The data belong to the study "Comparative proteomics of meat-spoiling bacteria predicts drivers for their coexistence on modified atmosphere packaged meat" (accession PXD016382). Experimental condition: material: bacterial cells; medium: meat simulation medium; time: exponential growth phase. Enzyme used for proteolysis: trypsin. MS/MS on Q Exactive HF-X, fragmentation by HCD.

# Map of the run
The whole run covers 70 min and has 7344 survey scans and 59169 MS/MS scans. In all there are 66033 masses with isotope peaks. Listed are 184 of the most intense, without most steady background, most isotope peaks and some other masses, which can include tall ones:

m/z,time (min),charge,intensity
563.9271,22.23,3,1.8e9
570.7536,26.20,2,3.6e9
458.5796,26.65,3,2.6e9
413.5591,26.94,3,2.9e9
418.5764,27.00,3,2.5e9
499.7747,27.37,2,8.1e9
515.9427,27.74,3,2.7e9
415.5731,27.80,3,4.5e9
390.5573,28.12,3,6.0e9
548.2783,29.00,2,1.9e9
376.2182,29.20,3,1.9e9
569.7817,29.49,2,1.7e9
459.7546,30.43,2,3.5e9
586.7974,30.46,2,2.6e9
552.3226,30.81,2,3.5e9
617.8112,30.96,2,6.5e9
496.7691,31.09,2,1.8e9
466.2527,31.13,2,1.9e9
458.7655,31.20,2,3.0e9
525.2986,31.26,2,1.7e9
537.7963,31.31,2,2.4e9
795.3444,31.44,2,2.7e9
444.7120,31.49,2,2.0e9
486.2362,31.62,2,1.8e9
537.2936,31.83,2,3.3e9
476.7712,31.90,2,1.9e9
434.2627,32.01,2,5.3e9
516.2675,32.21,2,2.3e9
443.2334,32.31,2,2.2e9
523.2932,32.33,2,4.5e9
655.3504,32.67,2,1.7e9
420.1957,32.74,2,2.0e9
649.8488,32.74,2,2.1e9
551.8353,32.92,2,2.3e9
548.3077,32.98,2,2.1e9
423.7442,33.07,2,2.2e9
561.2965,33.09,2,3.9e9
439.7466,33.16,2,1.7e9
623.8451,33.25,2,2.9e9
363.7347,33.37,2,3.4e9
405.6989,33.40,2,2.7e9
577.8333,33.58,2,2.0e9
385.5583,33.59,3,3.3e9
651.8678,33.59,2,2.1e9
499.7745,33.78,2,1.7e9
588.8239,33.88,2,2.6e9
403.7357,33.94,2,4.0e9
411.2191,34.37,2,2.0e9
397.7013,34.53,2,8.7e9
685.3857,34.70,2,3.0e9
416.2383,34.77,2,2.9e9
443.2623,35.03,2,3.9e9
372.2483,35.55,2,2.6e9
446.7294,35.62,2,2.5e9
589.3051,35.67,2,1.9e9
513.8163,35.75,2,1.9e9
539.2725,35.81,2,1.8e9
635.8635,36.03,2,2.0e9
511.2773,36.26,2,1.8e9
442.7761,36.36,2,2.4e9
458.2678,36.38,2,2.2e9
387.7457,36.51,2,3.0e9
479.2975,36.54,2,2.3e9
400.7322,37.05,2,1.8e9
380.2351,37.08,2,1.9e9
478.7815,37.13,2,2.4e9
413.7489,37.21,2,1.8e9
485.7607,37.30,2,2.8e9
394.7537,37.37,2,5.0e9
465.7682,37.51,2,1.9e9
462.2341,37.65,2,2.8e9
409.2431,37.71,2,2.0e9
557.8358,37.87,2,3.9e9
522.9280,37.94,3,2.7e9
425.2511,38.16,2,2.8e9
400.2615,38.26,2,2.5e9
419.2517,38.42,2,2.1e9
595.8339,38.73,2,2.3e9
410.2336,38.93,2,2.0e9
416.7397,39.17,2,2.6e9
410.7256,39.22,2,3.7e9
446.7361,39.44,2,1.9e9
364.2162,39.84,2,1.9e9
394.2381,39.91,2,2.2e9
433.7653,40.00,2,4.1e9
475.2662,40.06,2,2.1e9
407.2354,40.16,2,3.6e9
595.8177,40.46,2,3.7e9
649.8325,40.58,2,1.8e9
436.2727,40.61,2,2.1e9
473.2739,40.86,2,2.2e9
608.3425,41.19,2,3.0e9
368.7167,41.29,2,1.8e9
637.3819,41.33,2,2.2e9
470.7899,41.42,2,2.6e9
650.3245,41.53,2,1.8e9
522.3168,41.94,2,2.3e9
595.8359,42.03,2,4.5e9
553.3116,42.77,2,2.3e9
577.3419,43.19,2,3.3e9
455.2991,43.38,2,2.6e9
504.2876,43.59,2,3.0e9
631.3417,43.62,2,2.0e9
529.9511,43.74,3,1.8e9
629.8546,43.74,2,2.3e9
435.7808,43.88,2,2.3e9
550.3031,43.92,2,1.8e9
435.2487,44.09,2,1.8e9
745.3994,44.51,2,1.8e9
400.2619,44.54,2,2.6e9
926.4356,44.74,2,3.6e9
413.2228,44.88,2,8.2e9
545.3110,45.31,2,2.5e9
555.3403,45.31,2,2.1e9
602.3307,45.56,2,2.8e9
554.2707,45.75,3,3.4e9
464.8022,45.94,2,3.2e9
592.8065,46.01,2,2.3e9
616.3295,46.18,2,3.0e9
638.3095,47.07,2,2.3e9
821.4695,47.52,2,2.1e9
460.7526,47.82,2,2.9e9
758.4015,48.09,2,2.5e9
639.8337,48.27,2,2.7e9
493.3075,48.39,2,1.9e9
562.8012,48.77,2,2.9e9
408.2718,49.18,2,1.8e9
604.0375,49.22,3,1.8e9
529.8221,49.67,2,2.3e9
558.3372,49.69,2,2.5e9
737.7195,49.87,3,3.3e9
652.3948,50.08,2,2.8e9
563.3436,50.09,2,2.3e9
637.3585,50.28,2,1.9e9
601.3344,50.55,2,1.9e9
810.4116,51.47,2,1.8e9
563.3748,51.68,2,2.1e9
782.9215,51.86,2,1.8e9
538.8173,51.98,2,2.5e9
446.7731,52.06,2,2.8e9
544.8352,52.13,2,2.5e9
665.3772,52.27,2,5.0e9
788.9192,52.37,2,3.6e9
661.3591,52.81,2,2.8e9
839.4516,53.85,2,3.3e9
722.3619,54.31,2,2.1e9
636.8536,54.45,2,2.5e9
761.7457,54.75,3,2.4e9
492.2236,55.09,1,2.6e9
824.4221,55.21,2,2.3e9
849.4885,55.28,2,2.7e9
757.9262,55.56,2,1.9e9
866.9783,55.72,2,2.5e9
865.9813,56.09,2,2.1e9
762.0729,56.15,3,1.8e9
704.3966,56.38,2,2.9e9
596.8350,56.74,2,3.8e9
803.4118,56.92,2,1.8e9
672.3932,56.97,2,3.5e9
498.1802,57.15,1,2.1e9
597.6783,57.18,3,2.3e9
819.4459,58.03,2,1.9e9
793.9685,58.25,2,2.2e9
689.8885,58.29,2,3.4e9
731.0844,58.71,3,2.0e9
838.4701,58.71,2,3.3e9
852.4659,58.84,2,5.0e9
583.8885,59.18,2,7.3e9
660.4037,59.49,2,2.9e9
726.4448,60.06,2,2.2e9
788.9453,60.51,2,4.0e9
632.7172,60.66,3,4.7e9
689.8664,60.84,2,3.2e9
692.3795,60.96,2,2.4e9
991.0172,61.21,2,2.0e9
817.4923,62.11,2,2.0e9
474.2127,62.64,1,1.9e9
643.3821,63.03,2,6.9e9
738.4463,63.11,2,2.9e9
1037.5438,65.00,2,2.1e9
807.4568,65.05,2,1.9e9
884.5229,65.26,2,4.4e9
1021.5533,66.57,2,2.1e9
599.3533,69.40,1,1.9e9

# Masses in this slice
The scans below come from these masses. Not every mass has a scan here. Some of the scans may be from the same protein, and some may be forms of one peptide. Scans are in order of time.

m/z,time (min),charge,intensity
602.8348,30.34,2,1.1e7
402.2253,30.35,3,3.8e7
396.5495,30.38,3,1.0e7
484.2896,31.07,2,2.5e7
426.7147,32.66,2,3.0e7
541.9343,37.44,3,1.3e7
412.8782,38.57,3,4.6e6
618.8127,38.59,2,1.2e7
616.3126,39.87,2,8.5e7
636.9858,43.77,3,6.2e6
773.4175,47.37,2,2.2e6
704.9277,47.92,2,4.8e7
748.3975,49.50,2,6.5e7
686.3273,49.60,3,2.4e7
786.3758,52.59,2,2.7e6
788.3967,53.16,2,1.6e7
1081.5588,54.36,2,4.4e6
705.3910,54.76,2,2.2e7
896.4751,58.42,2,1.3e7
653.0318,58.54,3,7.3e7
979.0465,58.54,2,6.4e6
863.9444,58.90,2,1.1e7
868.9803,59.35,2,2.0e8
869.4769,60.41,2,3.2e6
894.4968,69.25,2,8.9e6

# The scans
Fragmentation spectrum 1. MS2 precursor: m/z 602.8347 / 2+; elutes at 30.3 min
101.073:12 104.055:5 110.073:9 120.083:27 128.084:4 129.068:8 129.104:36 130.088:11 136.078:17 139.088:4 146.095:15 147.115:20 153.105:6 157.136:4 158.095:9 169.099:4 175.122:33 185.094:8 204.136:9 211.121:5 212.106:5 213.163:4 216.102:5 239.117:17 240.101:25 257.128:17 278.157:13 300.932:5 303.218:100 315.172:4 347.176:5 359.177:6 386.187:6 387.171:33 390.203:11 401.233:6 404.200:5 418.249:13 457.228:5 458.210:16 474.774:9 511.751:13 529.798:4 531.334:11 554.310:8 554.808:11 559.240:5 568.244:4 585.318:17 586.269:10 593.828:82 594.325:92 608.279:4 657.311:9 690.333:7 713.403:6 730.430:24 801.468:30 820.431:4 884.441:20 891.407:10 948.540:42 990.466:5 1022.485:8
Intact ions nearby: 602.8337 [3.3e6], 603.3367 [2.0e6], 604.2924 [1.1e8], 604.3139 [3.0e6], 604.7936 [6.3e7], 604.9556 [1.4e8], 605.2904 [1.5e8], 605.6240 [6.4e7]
Ion assignments:
175.122 → y1
303.218 → y2
418.249 → y3
531.334 → y4
730.430 → y6
801.468 → y7
401.233 → y7^2+
948.540 → y8
474.774 → y8^2+
257.128 → b2
404.200 → b3
158.095 → y1-NH3
713.403 → y6-NH3
529.798 → y9-H2O^2+
239.117 → b2-H2O
240.101 → b2-NH3
386.187 → b3-H2O
387.171 → b3-NH3
457.228 → b4-H2O
458.210 → b4-NH3
586.269 → b5-NH3
657.311 → b6-NH3
884.441 → b8-H2O
101.073 → a1
593.828 → precursor-H2O^2+
594.325 → precursor-NH3^2+
347.176 → QFA internal
120.083 → imm. F
Peptide matches: {"QQFAQAIDKR": "99%"}
From: LLM class flavin-dependent oxidoreductase (CNY62_03525, A0A1D2LN80)

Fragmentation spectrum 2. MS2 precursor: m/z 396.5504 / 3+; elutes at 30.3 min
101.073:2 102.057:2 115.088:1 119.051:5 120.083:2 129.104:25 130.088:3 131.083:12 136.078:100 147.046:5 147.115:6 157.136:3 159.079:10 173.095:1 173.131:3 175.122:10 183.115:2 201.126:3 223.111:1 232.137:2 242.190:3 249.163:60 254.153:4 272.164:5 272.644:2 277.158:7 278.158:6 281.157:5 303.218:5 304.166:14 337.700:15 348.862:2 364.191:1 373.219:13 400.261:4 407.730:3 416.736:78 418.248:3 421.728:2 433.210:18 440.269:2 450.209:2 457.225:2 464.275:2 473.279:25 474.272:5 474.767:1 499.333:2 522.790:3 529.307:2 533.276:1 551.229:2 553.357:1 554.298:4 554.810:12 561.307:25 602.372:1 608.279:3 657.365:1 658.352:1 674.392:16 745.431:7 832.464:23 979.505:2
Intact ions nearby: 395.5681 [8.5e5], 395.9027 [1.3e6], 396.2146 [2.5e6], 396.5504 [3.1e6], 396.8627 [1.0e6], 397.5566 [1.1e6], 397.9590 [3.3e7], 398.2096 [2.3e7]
Against scan 1, this peptide measures about 17.03 Da lighter. Recurring here: that scan's y1, y2, y3 and y8^2+.
Ion assignments:
175.122 → y1
303.218 → y2
418.248 → y3
602.372 → y5
474.767 → y8^2+
101.073 → imm. Q
120.083 → imm. F
Peptide matches: {"[-17.0265]-QQFAQAIDKR": "90%"}
From: LLM class flavin-dependent oxidoreductase (CNY62_03525, A0A1D2LN80)

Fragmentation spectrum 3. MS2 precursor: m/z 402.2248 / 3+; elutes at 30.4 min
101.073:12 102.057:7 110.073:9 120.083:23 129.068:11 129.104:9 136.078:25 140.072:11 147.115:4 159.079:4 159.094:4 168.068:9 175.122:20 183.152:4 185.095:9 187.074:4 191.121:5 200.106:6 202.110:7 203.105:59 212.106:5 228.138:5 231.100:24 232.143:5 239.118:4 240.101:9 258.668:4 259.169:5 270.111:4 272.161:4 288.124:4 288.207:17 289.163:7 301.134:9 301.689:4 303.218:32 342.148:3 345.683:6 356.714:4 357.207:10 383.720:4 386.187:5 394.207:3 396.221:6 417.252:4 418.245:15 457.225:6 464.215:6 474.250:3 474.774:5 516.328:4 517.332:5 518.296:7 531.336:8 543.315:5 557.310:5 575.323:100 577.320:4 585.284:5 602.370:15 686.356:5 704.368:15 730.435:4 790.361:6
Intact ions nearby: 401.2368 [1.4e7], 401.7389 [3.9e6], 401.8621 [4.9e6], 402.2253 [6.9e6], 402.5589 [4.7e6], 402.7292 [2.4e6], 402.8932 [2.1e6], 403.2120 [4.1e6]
Same neutral mass as scan 1, at another charge and at about the same time. Recurring here: scan 1's y1, y2, y3, y4, y6 and y8^2+.
Ion assignments:
175.122 → y1
303.218 → y2
418.245 → y3
531.336 → y4
602.370 → y5
301.689 → y5^2+
730.435 → y6
474.774 → y8^2+
356.714 → y6-H2O^2+
357.207 → y6-NH3^2+
239.118 → b2-H2O
240.101 → b2-NH3
386.187 → b3-H2O
457.225 → b4-H2O
585.284 → b5-H2O
101.073 → a1
396.221 → precursor-H2O^3+
120.083 → imm. F
Peptide matches: {"QQFAQAIDKR": "99%"}
From: LLM class flavin-dependent oxidoreductase (CNY62_03525, A0A1D2LN80)

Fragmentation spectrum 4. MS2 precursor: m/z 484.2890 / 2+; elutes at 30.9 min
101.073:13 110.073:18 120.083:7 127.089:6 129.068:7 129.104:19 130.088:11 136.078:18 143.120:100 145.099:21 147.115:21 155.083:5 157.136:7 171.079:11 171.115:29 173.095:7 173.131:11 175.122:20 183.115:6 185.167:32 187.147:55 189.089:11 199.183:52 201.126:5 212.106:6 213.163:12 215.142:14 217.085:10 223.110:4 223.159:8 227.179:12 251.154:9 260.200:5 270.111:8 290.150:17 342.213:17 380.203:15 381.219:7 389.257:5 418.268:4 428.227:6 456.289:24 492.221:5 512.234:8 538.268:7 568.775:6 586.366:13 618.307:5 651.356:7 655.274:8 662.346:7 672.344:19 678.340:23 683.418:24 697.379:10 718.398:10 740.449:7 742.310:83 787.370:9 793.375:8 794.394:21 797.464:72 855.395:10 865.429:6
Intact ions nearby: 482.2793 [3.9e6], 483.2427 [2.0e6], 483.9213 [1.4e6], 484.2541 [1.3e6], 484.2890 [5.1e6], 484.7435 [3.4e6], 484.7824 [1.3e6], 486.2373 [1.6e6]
Ion assignments:
147.115 → y1
260.200 → y2
418.268 → y4
586.366 → y6
683.418 → y7
342.213 → y7^2+
797.464 → y9
171.115 → b2
129.104 → y1-H2O
130.088 → y1-NH3
143.120 → a2
212.106 → GGP internal
Peptide matches: {"AVGGPPASAIK": "99%"}
From: LLM class flavin-dependent oxidoreductase (CNY62_03525, A0A1D2LN80)

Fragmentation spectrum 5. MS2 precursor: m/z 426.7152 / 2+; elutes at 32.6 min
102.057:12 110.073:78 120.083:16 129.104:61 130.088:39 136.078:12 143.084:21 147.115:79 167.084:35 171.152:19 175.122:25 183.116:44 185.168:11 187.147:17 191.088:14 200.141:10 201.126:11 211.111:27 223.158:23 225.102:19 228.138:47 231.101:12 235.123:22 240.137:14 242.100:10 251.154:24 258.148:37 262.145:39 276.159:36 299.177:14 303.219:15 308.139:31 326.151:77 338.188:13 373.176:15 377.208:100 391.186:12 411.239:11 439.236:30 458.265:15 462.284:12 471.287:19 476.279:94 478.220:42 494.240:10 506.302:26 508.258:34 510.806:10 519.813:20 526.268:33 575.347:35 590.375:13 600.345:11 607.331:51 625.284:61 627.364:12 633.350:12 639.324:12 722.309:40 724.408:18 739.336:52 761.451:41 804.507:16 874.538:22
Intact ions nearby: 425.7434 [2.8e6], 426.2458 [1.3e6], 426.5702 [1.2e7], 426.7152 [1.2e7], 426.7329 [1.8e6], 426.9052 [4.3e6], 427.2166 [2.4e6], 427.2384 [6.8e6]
Ion assignments:
147.115 → y1
262.145 → y2
391.186 → y3
478.220 → y4
625.284 → y5
739.336 → y6
228.138 → b2
129.104 → y1-H2O
130.088 → y1-NH3
373.176 → y3-H2O
231.101 → y4-NH3^2+
722.309 → y6-NH3
211.111 → b2-NH3
200.141 → a2
102.057 → imm. E
120.083 → imm. F
Peptide matches: {"LNFSEDK": "98%"}
From: DUF2653 domain-containing protein (BTBSAS_40068, A0A2X0QK04)

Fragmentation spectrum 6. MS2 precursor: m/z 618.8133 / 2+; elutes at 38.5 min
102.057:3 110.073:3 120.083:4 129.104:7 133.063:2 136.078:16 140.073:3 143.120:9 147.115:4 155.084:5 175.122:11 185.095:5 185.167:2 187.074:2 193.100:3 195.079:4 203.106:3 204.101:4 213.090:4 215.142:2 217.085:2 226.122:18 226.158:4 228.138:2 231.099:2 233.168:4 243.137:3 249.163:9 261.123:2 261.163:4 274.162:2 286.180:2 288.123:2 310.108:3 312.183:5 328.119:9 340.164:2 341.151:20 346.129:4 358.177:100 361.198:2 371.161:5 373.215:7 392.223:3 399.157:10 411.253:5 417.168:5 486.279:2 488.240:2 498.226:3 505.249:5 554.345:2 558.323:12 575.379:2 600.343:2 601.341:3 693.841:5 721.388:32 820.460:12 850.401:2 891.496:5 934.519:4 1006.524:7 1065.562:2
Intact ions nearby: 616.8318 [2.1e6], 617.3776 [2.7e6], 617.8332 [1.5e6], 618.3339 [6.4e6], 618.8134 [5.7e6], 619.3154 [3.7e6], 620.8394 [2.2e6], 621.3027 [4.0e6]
Ion assignments:
175.122 → y1
312.183 → y2
411.253 → y3
558.323 → y4
721.388 → y5
361.198 → y5^2+
820.460 → y6
891.496 → y7
1006.524 → y8
231.099 → b2
346.129 → b3
417.168 → b4
213.090 → b2-H2O
328.119 → b3-H2O
399.157 → b4-H2O
498.226 → b5-H2O
102.057 → a1
203.106 → a2
288.123 → TDA internal
110.073 → imm. H
120.083 → imm. F
136.078 → imm. Y
Peptide matches: {"ETDAVYFVHR": "99%"}
From: GntR family transcriptional regulator (gmuR, A0A1D2KFS1)

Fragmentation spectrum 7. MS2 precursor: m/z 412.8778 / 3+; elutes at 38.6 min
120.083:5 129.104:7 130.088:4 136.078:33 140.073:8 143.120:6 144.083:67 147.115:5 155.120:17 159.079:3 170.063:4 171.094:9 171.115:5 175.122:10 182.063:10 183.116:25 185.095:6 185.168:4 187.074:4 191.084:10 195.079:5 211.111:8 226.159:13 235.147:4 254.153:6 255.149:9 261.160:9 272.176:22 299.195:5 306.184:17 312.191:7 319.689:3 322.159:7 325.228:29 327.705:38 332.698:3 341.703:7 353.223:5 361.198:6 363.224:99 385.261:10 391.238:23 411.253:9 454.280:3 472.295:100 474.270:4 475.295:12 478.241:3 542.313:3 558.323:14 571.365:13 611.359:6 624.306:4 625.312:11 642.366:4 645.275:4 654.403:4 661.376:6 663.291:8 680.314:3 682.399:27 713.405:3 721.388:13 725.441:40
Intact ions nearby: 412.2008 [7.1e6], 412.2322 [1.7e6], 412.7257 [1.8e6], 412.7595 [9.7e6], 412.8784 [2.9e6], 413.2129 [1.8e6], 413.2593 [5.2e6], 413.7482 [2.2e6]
The same neutral mass as scan 6, at another charge and at about the same time. Shared peaks include scan 6's y1, y3, y4, y5 and y5^2+.
Ion assignments:
175.122 → y1
411.253 → y3
558.323 → y4
721.388 → y5
361.198 → y5^2+
120.083 → imm. F
136.078 → imm. Y
Peptide matches: {"ETDAVYFVHR": "90%"}
From: GntR family transcriptional regulator (gmuR, A0A1D2KFS1)

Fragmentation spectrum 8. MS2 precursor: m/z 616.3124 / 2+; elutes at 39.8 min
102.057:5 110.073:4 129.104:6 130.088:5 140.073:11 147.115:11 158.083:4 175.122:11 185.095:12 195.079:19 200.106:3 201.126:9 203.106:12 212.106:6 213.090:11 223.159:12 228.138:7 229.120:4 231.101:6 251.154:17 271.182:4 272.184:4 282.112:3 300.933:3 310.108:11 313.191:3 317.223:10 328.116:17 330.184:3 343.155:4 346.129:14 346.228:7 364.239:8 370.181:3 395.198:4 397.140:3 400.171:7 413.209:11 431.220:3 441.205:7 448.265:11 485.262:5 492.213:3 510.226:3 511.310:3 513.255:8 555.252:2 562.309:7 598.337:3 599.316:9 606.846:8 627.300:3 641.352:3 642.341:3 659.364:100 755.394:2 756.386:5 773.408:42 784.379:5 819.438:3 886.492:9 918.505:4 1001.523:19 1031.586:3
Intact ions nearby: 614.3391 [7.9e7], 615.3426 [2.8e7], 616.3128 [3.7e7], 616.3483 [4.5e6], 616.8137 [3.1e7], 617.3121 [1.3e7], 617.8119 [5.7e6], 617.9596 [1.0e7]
Ion assignments:
147.115 → y1
317.223 → y3
448.265 → y4
562.309 → y5
659.364 → y6
330.184 → y6^2+
773.408 → y7
886.492 → y8
1001.523 → y9
231.101 → b2
346.129 → b3
129.104 → y1-H2O
130.088 → y1-NH3
642.341 → y6-NH3
756.386 → y7-NH3
213.090 → b2-H2O
328.116 → b3-H2O
441.205 → b4-H2O
555.252 → b5-H2O
102.057 → a1
203.106 → a2
201.126 → DL-CO internal
212.106 → NP internal
228.138 → LN internal
229.120 → DL internal
400.171 → PNMG internal
513.255 → PNMGI internal
Peptide matches: {"ETDLNPNMGIK": "99%"}
From: DUF2653 domain-containing protein (BTBSAS_40068, A0A2X0QK04)

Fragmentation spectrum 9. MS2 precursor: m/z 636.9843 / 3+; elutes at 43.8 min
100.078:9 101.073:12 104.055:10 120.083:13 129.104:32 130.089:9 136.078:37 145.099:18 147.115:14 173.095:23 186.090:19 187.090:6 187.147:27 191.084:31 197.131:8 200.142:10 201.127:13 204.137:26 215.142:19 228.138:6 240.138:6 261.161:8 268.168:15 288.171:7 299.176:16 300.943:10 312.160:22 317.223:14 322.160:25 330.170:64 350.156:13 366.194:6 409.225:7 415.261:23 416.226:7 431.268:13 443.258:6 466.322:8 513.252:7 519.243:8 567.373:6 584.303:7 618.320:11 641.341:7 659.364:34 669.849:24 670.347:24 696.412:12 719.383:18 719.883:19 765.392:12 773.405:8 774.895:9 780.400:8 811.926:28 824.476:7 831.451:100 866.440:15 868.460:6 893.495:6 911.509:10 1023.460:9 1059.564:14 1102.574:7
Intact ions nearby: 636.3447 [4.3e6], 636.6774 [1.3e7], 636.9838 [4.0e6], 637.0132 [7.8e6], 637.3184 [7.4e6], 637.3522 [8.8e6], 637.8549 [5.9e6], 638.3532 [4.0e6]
Relative to scan 8, the neutral mass is about 677.32 Da heavier. Shared peaks include that scan's y1, y3, y6 and y7. Shifted by that mass: that scan's b3 to 1023.460 (b8 here).
Ion assignments:
147.115 → y1
317.223 → y3
659.364 → y6
773.405 → y7
1102.574 → y10
780.400 → y14^2+
350.156 → b2
1023.460 → b8
129.104 → y1-H2O
130.089 → y1-NH3
322.160 → a2
104.055 → imm. M
136.078 → imm. Y
Peptide matches: {"YWAEKETDLNPNMGIK": "90%"}
From: DUF2653 domain-containing protein (BTBSAS_40068, A0A2X0QK04)
Probably co-isolated: RPVITEQSMTFVEENK (3+), giving y2 261.161, b4 466.322, b5 567.373, y5 618.320, b6 696.412, y6 765.392, b7 824.476, y7 866.440, b8 911.509

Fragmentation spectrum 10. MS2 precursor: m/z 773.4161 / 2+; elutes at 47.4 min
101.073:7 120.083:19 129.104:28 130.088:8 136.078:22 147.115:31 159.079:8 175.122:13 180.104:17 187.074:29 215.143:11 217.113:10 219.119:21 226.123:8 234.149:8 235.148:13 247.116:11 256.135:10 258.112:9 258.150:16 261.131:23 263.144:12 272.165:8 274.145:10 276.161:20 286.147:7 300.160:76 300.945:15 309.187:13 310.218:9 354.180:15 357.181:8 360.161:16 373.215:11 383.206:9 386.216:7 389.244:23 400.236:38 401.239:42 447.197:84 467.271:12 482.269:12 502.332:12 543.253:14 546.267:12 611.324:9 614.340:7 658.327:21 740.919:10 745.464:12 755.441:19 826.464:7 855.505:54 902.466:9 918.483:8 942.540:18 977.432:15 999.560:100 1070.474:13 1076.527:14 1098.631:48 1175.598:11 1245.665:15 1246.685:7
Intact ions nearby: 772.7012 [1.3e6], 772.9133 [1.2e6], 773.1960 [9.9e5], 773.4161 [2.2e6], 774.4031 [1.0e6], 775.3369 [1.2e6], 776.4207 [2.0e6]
Ion assignments:
147.115 → y1
276.161 → y2
389.244 → y3
502.332 → y4
855.505 → y7
942.540 → y8
999.560 → y9
1098.631 → y10
1245.665 → y11
187.074 → b2
300.160 → b3
447.197 → b4
546.267 → b5
129.104 → y1-H2O
130.088 → y1-NH3
258.150 → y2-H2O
482.269 → b5-CH4SO
159.079 → a2
272.165 → a3
740.919 → precursor-CH4SO^2+
219.119 → M[+15.9949]V-CO internal
226.123 → PQ internal
247.116 → M[+15.9949]V internal
261.131 → LM[+15.9949] internal
354.180 → PQQ internal
467.271 → PQQI internal
101.073 → imm. Q
Peptide matches: {"DALM[+15.9949]VGSPQQIIEK with an M+1 precursor": "99%"}
From: LLM class flavin-dependent oxidoreductase (CNY62_03525, A0A1D2LN80)

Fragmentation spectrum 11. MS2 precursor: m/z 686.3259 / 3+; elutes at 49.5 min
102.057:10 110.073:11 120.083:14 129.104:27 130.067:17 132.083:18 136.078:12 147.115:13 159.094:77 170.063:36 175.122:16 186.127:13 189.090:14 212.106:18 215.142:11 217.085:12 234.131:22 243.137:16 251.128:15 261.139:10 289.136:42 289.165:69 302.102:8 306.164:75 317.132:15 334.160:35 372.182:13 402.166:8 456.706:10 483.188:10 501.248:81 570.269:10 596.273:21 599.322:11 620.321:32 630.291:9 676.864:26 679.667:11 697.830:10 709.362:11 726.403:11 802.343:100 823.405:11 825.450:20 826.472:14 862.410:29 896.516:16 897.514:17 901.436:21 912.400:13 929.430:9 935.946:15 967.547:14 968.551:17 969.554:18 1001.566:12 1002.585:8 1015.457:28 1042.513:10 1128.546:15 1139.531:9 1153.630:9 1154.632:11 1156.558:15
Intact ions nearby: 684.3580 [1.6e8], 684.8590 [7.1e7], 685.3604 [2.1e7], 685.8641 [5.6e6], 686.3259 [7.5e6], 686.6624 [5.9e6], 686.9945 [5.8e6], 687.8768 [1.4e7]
Ion assignments:
175.122 → y1
289.165 → y2
501.248 → y4
251.128 → y4^2+
630.291 → y5
802.343 → y7
1015.457 → y9
1128.546 → y10
697.830 → y12^2+
862.410 → y15^2+
935.946 → y16^2+
334.160 → b2
929.430 → b7
1042.513 → b8
1156.558 → b9
1139.531 → b9-NH3
570.269 → b9-NH3^2+
306.164 → a2
901.436 → a7
189.090 → SE-CO internal
215.142 → EI-CO internal
217.085 → SE internal
243.137 → EI internal
302.102 → N[+0.9840]GE internal
483.188 → SEHE internal
102.057 → imm. E
110.073 → imm. H
120.083 → imm. F
159.094 → imm. W
Peptide matches: {"WFLSEHEINVN[+0.9840]GEPDNR": "95%"}
From: Uncharacterized protein (CNY62_05930, A0A1D2KFJ4)

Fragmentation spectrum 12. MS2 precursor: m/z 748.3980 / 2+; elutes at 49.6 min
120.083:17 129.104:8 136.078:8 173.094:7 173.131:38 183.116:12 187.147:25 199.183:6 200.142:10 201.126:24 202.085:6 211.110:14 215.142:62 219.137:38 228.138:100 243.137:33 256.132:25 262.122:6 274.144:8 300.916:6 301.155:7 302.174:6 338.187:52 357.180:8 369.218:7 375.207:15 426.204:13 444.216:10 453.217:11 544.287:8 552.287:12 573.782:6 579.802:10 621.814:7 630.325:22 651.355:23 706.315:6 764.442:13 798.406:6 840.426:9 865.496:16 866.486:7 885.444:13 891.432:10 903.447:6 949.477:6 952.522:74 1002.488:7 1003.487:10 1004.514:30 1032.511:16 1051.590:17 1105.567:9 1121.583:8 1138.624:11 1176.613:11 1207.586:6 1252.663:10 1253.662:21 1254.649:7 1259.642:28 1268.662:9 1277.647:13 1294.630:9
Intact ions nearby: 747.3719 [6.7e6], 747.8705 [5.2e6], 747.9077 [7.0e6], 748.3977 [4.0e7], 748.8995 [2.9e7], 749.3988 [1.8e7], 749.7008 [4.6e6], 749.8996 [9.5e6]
Against scan 5, the neutral mass is about 643.37 Da heavier. Recurring here: scan 5's b2. Moved by the same mass: that scan's y4 to 1121.583 (y11 here), y5 to 1268.662 (y12 here).
Ion assignments:
219.137 → y2
1121.583 → y11
1268.662 → y12
228.138 → b2
375.207 → b3
706.315 → b6
891.432 → b8
1004.514 → b9
1105.567 → b10
1176.613 → b11
1277.647 → b12
201.126 → y2-H2O
302.174 → y3-H2O
552.287 → y11-H2O^2+
211.110 → b2-NH3
544.287 → b10-H2O^2+
579.802 → b11-H2O^2+
1259.642 → b12-H2O
630.325 → b12-H2O^2+
200.142 → a2
256.132 → TAT-H2O internal
274.144 → TAT internal
301.155 → DKG internal
120.083 → imm. F
Peptide matches: {"LNFSEDKGITATLS": "99%"}
From: DUF2653 domain-containing protein (BTBSAS_40068, A0A2X0QK04)

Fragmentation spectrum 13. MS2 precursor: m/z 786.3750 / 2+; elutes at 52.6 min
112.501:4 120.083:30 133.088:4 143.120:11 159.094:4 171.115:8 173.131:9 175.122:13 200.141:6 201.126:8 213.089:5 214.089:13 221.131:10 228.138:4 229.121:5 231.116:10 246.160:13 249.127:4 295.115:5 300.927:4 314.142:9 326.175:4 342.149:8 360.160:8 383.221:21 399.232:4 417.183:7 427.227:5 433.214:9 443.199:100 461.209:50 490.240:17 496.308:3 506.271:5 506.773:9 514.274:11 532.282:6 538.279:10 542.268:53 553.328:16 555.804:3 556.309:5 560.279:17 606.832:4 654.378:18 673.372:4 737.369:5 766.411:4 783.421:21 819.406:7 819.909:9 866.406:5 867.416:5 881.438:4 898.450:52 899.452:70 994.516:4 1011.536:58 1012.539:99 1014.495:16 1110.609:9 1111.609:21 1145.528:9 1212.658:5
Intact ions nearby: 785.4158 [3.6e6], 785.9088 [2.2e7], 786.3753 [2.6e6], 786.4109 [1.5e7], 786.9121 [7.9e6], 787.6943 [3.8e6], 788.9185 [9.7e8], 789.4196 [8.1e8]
Ion assignments:
866.406 → y8
1145.528 → b11-H2O
120.083 → imm. F
Peptide matches: {"FMAQIDFGGVPM[+15.9949]DK": "35%", "FM[+15.9949]AQIDFGGVPMDK": "15%", "TPDLMFEYAEQAR with an M+1 precursor": "10%"}
From: LLM class flavin-dependent oxidoreductase (CNY62_03525, A0A1D2LN80), if the peptide is right

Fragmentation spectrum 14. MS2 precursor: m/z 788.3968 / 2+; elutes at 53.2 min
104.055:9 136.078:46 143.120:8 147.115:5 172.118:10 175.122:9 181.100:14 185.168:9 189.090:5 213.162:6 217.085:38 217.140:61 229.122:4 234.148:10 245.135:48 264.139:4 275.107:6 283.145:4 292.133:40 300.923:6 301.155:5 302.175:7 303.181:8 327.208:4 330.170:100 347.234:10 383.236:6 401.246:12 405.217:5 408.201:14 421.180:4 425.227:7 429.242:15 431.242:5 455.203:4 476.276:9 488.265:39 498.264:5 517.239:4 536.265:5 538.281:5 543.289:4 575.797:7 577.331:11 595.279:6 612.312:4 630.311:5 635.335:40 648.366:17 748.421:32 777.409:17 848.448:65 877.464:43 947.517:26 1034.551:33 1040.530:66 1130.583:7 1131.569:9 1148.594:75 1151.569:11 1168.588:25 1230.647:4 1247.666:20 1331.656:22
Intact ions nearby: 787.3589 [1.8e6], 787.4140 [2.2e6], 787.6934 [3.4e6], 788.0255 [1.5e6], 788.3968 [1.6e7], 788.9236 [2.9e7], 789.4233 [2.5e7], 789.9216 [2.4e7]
Ion assignments:
175.122 → y1
303.181 → y2
431.242 → y3
488.265 → y4
635.335 → y5
748.421 → y6
877.464 → y7
1040.530 → y8
1168.588 → y9
1331.656 → y10
245.135 → b2
408.201 → b3
536.265 → b4
1151.569 → y9-NH3
575.797 → y9-H2O^2+
217.140 → a2
264.139 → YQ-CO internal
292.133 → YQ internal
405.217 → LYQ internal
421.180 → QYE internal
104.055 → imm. M
136.078 → imm. Y
Peptide matches: {"MLYQYELFGQQR": "99%"}
From: LLM class flavin-dependent oxidoreductase (CNY62_03525, A0A1D2LN80)
Probably co-isolated: TDLVNSVAEATELSK (2+), giving y1 147.115, b2 217.085, y2 234.148, b3 330.170, y3 347.234, b4 429.242, y4 476.276, y5 577.331, y6 648.366, y7 777.409, y8 848.448, y9 947.517, y10 1034.551, y11 1148.594, y12 1247.666

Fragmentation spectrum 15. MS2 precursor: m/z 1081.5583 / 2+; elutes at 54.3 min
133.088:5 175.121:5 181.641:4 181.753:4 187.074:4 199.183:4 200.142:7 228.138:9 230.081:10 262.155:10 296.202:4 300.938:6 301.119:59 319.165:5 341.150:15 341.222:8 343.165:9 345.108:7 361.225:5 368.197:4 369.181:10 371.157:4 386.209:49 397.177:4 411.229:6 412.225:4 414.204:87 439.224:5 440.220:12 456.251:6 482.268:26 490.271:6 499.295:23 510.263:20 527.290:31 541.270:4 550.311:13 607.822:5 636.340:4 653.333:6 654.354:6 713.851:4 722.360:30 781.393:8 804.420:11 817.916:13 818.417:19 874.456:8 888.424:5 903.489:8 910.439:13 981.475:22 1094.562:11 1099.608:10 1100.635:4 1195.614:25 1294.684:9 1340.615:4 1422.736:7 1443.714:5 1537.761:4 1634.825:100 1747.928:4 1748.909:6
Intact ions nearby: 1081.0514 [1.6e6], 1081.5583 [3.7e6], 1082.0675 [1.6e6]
Ion assignments:
175.121 → y1
262.155 → y2
361.225 → y3
490.271 → y4
653.333 → y5
781.393 → y6
910.439 → y7
981.475 → y8
1094.562 → y9
1195.614 → y10
1294.684 → y11
1422.736 → y12
1537.761 → y13
1634.825 → y14
817.916 → y14^2+
874.456 → y15^2+
187.074 → b2
301.119 → b3
414.204 → b4
527.290 → b5
397.177 → b4-NH3
510.263 → b5-NH3
386.209 → a4
499.295 → a5
200.142 → NL-CO internal
228.138 → NL internal
230.081 → DN internal
341.150 → PDQ internal
341.222 → NLL internal
343.165 → DNL internal
440.220 → PDQV internal
456.251 → DNLL internal
541.270 → PDQVT internal
654.354 → PDQVTL internal
818.417 → y14^2+ isotope
Peptide matches: {"ADNLLPDQVTLAEQYEVSR with an M+1 precursor": "99%"}
From: GntR family transcriptional regulator (gmuR, A0A1D2KFS1)

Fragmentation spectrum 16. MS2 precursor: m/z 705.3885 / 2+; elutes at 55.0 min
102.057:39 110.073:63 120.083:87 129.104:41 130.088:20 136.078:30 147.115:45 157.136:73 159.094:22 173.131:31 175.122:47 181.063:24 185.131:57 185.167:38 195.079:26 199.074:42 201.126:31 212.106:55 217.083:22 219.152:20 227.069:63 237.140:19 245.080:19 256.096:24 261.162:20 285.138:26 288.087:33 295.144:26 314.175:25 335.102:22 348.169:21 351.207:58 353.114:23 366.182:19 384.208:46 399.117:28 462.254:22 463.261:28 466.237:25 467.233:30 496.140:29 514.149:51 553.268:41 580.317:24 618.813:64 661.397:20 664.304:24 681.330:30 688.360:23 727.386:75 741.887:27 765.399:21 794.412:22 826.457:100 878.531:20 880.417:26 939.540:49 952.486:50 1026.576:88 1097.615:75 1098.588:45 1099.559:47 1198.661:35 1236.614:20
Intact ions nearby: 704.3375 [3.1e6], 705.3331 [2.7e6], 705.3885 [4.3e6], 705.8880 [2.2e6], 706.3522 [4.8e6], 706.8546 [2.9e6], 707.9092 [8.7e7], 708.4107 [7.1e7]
Ion assignments:
175.122 → y1
467.233 → y3
580.317 → y4
727.386 → y5
826.457 → y6
939.540 → y7
1026.576 → y8
1097.615 → y9
1198.661 → y10
212.106 → b2
195.079 → b2-NH3
295.144 → b3-H2O
366.182 → b4-H2O
102.057 → imm. E
120.083 → imm. F
136.078 → imm. Y
Peptide matches: {"NPTASIVFLYER": "99%"}
From: CDP-glycerol--glycerophosphate glycerophosphotransferase (CNY62_01040, A0A1D2LZD3)
Probably co-isolated: EDGDDVFVHFSAIQSDGFK (3+), giving y1 147.115, b2 245.080, y3 351.207, y4 466.237, y5 553.268, y6 681.330, y7 794.412, y9 952.486, y10 1099.559, y11 1236.614

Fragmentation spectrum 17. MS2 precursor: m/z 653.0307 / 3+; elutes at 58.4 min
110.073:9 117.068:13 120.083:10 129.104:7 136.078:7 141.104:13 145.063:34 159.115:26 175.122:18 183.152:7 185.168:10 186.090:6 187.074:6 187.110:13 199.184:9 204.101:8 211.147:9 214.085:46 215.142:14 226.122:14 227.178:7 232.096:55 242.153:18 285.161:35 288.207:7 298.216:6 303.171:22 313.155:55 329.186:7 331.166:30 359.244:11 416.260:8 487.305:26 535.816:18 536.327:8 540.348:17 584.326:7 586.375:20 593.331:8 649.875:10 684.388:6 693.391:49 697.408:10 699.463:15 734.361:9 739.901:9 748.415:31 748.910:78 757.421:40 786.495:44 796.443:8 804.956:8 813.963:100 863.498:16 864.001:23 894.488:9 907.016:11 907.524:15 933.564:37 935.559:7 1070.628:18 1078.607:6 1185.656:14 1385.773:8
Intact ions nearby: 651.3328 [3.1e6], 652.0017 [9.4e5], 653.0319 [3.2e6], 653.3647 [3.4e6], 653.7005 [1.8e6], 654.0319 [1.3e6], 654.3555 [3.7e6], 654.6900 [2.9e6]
Ion assignments:
175.122 → y1
288.207 → y2
359.244 → y3
487.305 → y4
586.375 → y5
699.463 → y6
786.495 → y7
933.564 → y8
1070.628 → y9
535.816 → y9^2+
1185.656 → y10
593.331 → y10^2+
649.875 → y11^2+
1385.773 → y12
693.391 → y12^2+
757.421 → y13^2+
813.963 → y14^2+
863.498 → y15^2+
907.016 → y16^2+
145.063 → b2
232.096 → b3
331.166 → b4
584.326 → y10-H2O^2+
684.388 → y12-H2O^2+
748.415 → y13-H2O^2+
748.910 → y13-NH3^2+
804.956 → y14-H2O^2+
214.085 → b3-H2O
313.155 → b4-H2O
117.068 → a2
204.101 → a3
303.171 → a4
159.115 → SV-CO internal
187.110 → SV internal
242.153 → IQ internal
329.186 → IQS internal
110.073 → imm. H
120.083 → imm. F
864.001 → y15^2+ isotope
907.524 → y16^2+ isotope
Peptide matches: {"SGSVIQSLDHFSLVQAIR": "99%"}
From: DUF2653 domain-containing protein (BTBSAS_40068, A0A2X0QK04)

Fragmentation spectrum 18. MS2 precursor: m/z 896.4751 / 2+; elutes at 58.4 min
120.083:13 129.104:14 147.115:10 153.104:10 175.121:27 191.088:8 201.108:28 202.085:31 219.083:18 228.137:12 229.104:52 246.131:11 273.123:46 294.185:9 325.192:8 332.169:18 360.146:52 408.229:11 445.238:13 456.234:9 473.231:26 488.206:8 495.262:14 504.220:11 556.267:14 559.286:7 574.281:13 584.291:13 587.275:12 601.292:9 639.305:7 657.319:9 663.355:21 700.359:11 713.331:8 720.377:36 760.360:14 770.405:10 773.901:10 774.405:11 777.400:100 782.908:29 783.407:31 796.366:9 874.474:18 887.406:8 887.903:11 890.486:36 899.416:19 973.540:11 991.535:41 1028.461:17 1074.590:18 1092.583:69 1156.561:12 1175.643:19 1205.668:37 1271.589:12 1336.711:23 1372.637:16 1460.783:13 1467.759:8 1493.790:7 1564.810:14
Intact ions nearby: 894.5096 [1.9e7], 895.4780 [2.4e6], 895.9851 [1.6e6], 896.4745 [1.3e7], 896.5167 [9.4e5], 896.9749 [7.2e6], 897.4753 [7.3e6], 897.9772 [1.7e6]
Ion assignments:
147.115 → y1
294.185 → y2
408.229 → y3
495.262 → y4
663.355 → y6
720.377 → y7
777.400 → y8
890.486 → y9
991.535 → y10
1092.583 → y11
1205.668 → y12
1336.711 → y13
1467.759 → y14
1564.810 → y15
782.908 → y15^2+
228.137 → b3
325.192 → b4
456.234 → b5
587.275 → b6
700.359 → b7
129.104 → y1-H2O
773.901 → y15-H2O^2+
783.407 → b8-H2O
201.108 → PM-CO internal
202.085 → SN internal
229.104 → PM internal
273.123 → ASN internal
360.146 → PMM internal
473.231 → PMML internal
574.281 → PMMLT internal
120.083 → imm. F
774.405 → y15-H2O^2+ isotope
Peptide matches: {"AGVPMMLTTLGGPASNFK": "99%"}
From: LLM class flavin-dependent oxidoreductase (CNY62_03525, A0A1D2LN80)
Probably co-isolated: M[+15.9949]ALGDLTTVTEDLQIR (2+), giving y1 175.121, b2 219.083, b3 332.169, b5 504.220, y7 874.474, y8 973.540, y9 1074.590, y10 1175.643, y13 1460.783

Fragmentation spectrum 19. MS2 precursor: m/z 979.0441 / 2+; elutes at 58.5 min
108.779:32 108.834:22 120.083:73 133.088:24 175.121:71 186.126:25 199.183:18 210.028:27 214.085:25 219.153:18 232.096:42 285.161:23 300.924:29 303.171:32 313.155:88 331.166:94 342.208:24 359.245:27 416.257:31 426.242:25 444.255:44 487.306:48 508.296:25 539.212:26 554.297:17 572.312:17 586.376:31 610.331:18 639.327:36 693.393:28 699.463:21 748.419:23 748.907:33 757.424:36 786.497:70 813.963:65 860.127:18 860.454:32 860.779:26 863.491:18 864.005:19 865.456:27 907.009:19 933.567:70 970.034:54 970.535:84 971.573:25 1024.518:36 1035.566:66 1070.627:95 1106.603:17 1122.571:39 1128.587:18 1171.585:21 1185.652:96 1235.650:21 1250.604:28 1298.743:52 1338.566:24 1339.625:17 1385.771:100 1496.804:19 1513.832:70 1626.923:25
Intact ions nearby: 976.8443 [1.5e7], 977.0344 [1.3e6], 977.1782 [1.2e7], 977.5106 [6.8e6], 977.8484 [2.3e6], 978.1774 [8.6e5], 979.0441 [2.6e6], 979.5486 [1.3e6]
Same neutral mass as scan 17, in a different charge state and at about the same time. Recurring here: that scan's y9, y10, y12, y12^2+, y13^2+, y14^2+, y15^2+ and y16^2+.
Ion assignments:
175.121 → y1
359.245 → y3
487.306 → y4
586.376 → y5
699.463 → y6
786.497 → y7
933.567 → y8
1070.627 → y9
1185.652 → y10
1298.743 → y11
1385.771 → y12
693.393 → y12^2+
1513.832 → y13
757.424 → y13^2+
1626.923 → y14
813.963 → y14^2+
863.491 → y15^2+
907.009 → y16^2+
232.096 → b3
331.166 → b4
444.255 → b5
572.312 → b6
1024.518 → b10
1171.585 → b11
1496.804 → y13-NH3
748.419 → y13-H2O^2+
748.907 → y13-NH3^2+
214.085 → b3-H2O
313.155 → b4-H2O
426.242 → b5-H2O
554.297 → b6-H2O
303.171 → a4
416.257 → a5
970.034 → precursor-H2O^2+
970.535 → precursor-NH3^2+
120.083 → imm. F
Peptide matches: {"SGSVIQSLDHFSLVQAIR": "99%"}
From: DUF2653 domain-containing protein (BTBSAS_40068, A0A2X0QK04)

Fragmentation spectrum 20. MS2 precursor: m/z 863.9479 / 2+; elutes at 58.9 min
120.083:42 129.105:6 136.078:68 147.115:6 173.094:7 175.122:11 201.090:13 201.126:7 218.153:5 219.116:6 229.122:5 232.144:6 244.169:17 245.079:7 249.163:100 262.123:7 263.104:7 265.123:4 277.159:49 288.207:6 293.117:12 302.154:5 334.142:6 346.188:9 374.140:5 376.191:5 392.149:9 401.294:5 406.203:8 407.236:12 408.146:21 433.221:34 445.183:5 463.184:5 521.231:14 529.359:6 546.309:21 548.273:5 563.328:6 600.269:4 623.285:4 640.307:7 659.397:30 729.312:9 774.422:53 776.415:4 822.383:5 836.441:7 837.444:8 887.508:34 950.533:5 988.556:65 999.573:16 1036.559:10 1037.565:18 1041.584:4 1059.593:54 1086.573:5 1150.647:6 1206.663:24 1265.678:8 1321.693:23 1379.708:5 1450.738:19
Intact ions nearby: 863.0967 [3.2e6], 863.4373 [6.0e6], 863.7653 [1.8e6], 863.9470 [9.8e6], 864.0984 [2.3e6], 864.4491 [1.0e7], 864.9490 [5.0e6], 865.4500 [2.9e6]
Ion assignments:
175.122 → y1
232.144 → y2
346.188 → y3
433.221 → y4
546.309 → y5
659.397 → y6
774.422 → y7
887.508 → y8
988.556 → y9
1059.593 → y10
1206.663 → y11
1321.693 → y12
1450.738 → y13
277.159 → b2
406.203 → b3
521.231 → b4
1041.584 → y10-H2O
822.383 → b7-H2O
249.163 → a2
173.094 → AT internal
201.126 → LS internal
219.116 → FA internal
229.122 → ID internal
245.079 → ED internal
263.104 → DF internal
265.123 → YE-CO internal
293.117 → YE internal
334.142 → DFA internal
374.140 → EDF-H2O internal
392.149 → EDF internal
408.146 → YED internal
120.083 → imm. F
136.078 → imm. Y
Peptide matches: {"LYEDFATIDLLSNGR": "99%"}
From: LLM class flavin-dependent oxidoreductase (CNY62_03525, A0A1D2LN80)

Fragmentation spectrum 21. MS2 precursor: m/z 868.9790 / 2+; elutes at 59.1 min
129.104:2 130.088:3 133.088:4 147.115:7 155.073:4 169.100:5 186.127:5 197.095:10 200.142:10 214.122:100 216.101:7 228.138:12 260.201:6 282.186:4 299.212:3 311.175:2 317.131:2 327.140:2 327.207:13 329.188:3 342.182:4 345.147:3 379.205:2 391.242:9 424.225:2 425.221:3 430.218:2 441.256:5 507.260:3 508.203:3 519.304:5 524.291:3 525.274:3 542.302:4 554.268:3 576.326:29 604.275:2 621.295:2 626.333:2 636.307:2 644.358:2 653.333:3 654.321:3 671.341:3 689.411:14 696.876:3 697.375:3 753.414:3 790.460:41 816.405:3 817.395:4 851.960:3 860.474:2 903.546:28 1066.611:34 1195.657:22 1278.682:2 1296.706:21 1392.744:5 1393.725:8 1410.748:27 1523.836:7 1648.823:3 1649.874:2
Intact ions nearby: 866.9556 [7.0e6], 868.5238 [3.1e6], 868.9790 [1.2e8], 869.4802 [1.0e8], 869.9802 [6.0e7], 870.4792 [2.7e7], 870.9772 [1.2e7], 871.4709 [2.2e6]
Ion assignments:
147.115 → y1
260.201 → y2
391.242 → y3
519.304 → y4
576.326 → y5
689.411 → y6
790.460 → y7
903.546 → y8
1066.611 → y9
1195.657 → y10
1296.706 → y11
1410.748 → y12
1523.836 → y13
214.122 → b2
327.207 → b3
441.256 → b4
542.302 → b5
671.341 → b6
129.104 → y1-H2O
130.088 → y1-NH3
1392.744 → y12-H2O
1393.725 → y12-NH3
696.876 → y12-H2O^2+
753.414 → y13-H2O^2+
197.095 → b2-NH3
424.225 → b4-NH3
524.291 → b5-H2O
525.274 → b5-NH3
653.333 → b6-H2O
654.321 → b6-NH3
816.405 → b7-H2O
186.127 → a2
299.212 → a3
200.142 → NI-CO internal
216.101 → NT internal
228.138 → NI internal
311.175 → INT-H2O internal
317.131 → GQM internal
329.188 → INT internal
342.182 → NIN internal
345.147 → NTE internal
430.218 → LGQM internal
697.375 → y12-H2O^2+ isotope
Peptide matches: {"VNINTEYITLGQMLK": "99%"}
From: Uncharacterized protein (CNY62_05930, A0A1D2KFJ4)

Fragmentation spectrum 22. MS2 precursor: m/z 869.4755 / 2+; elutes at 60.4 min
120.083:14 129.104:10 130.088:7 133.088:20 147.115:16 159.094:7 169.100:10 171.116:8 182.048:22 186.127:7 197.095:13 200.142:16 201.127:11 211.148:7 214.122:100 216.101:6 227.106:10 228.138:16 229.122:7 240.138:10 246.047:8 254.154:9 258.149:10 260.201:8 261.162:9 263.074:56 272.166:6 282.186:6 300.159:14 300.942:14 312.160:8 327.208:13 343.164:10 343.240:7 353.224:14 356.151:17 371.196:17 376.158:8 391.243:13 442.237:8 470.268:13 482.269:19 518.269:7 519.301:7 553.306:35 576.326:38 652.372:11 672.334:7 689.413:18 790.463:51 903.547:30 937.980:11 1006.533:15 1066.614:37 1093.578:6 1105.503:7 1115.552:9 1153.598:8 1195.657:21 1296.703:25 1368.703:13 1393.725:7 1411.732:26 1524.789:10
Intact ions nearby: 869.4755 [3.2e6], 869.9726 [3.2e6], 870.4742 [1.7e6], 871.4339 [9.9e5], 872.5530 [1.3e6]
Against scan 21, this peptide measures about 0.99 Da heavier. Shared peaks include scan 21's y4, y5, y6, y7, y8, y9, y10 and y11. Shifted by that mass: that scan's b6 to 672.334, y12 to 1411.732.
Ion assignments:
147.115 → y1
260.201 → y2
391.243 → y3
519.301 → y4
576.326 → y5
689.413 → y6
790.463 → y7
903.547 → y8
1066.614 → y9
1195.657 → y10
1296.703 → y11
1411.732 → y12
214.122 → b2
327.208 → b3
442.237 → b4
672.334 → b6
129.104 → y1-H2O
130.088 → y1-NH3
1393.725 → y12-H2O
197.095 → b2-NH3
186.127 → a2
171.116 → LG internal
200.142 → NI-CO internal
201.127 → IN[+0.9840]-CO internal
228.138 → NI internal
229.122 → IN[+0.9840] internal
254.154 → TLG-H2O internal
272.166 → TLG internal
343.164 → NIN[+0.9840] internal
Peptide matches: {"VNIN[+0.9840]TEYITLGQMLK": "99%"}
From: Uncharacterized protein (CNY62_05930, A0A1D2KFJ4)

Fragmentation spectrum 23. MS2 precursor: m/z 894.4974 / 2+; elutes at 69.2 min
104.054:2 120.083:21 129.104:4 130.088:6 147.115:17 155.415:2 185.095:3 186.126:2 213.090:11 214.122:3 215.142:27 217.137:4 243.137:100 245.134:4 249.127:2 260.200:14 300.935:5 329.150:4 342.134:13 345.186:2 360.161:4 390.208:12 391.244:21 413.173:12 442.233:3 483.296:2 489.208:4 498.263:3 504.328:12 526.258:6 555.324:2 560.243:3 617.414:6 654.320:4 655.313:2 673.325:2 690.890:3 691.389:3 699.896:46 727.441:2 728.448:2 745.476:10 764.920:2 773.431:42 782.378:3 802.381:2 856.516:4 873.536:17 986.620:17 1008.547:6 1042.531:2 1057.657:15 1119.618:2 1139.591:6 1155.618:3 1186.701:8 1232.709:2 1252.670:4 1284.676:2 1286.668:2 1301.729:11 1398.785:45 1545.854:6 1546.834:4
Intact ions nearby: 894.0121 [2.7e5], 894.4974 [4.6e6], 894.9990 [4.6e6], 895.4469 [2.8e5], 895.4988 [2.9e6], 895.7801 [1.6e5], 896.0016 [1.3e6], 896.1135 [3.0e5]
Ion assignments:
147.115 → y1
260.200 → y2
391.244 → y3
504.328 → y4
617.414 → y5
745.476 → y6
873.536 → y7
986.620 → y8
1057.657 → y9
1186.701 → y10
1301.729 → y11
1398.785 → y12
699.896 → y12^2+
1545.854 → y13
773.431 → y13^2+
243.137 → b2
390.208 → b3
129.104 → y1-H2O
130.088 → y1-NH3
728.448 → y6-NH3
690.890 → y12-H2O^2+
691.389 → y12-NH3^2+
764.920 → y13-NH3^2+
215.142 → a2
185.095 → PD-CO internal
213.090 → PD internal
217.137 → FP-CO internal
245.134 → FP internal
342.134 → PDE internal
360.161 → FPD internal
413.173 → PDEA internal
442.233 → EALQ internal
483.296 → LQQL internal
489.208 → EFPD internal
526.258 → PDEAL internal
654.320 → PDEALQ internal
104.054 → imm. M
120.083 → imm. F
Peptide matches: {"IEFPDEALQQLLMIK": "99%"}
From: GntR family transcriptional regulator (gmuR, A0A1D2KFS1)

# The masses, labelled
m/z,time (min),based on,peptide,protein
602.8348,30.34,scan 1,QQFAQAIDKR,LLM class flavin-dependent oxidoreductase (A0A1D2LN80)
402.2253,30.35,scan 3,QQFAQAIDKR,LLM class flavin-dependent oxidoreductase (A0A1D2LN80)
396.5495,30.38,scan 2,[-17.0265]-QQFAQAIDKR,LLM class flavin-dependent oxidoreductase (A0A1D2LN80)
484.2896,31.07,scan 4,AVGGPPASAIK,LLM class flavin-dependent oxidoreductase (A0A1D2LN80)
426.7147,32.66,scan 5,LNFSEDK,DUF2653 domain-containing protein (A0A2X0QK04)
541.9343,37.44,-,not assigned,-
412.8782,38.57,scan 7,ETDAVYFVHR,gmuR
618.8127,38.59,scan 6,ETDAVYFVHR,gmuR
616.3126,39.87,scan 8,ETDLNPNMGIK,DUF2653 domain-containing protein (A0A2X0QK04)
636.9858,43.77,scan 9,YWAEKETDLNPNMGIK,DUF2653 domain-containing protein (A0A2X0QK04)
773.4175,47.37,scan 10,DALM[+15.9949]VGSPQQIIEK with an M+1 precursor,LLM class flavin-dependent oxidoreductase (A0A1D2LN80)
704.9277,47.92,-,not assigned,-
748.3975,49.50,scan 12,LNFSEDKGITATLS,DUF2653 domain-containing protein (A0A2X0QK04)
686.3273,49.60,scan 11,WFLSEHEINVN[+0.9840]GEPDNR,Uncharacterized protein (A0A1D2KFJ4)
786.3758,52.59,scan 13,FMAQIDFGGVPM[+15.9949]DK (only a guess),"LLM class flavin-dependent oxidoreductase (A0A1D2LN80), if the peptide is right"
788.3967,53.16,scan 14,MLYQYELFGQQR,LLM class flavin-dependent oxidoreductase (A0A1D2LN80)
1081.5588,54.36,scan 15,ADNLLPDQVTLAEQYEVSR with an M+1 precursor,gmuR
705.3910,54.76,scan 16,NPTASIVFLYER,CDP-glycerol--glycerophosphate glycerophosphotransferase (A0A1D2LZD3)
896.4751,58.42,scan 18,AGVPMMLTTLGGPASNFK,LLM class flavin-dependent oxidoreductase (A0A1D2LN80)
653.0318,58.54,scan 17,SGSVIQSLDHFSLVQAIR,DUF2653 domain-containing protein (A0A2X0QK04)
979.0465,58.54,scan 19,SGSVIQSLDHFSLVQAIR,DUF2653 domain-containing protein (A0A2X0QK04)
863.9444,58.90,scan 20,LYEDFATIDLLSNGR,LLM class flavin-dependent oxidoreductase (A0A1D2LN80)
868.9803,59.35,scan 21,VNINTEYITLGQMLK,Uncharacterized protein (A0A1D2KFJ4)
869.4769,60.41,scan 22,VNIN[+0.9840]TEYITLGQMLK,Uncharacterized protein (A0A1D2KFJ4)
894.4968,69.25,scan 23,IEFPDEALQQLLMIK,gmuR

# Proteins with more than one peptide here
- Scans 1, 2, 3, 4, 10, 14, 18 and 20: 6 peptides of LLM class flavin-dependent oxidoreductase (CNY62_03525, A0A1D2LN80). These scans cover residues 102-116, 189-199, 203-220 and 280-315 of its 351 residues. Scan 13 may belong here too.
- Scans 5, 8, 9, 12, 17 and 19: 5 peptides of DUF2653 domain-containing protein (BTBSAS_40068, A0A2X0QK04). These scans cover residues 237-284 of its 284 residues.
- Scans 6, 7, 15 and 23: 3 peptides of GntR family transcriptional regulator (gmuR, A0A1D2KFS1). These scans cover residues 22-40 and 103-127 of its 240 residues.
- Scans 11, 21 and 22: 2 peptides of Uncharacterized protein (CNY62_05930, A0A1D2KFJ4). These scans cover residues 4-18 and 31-47 of its 72 residues.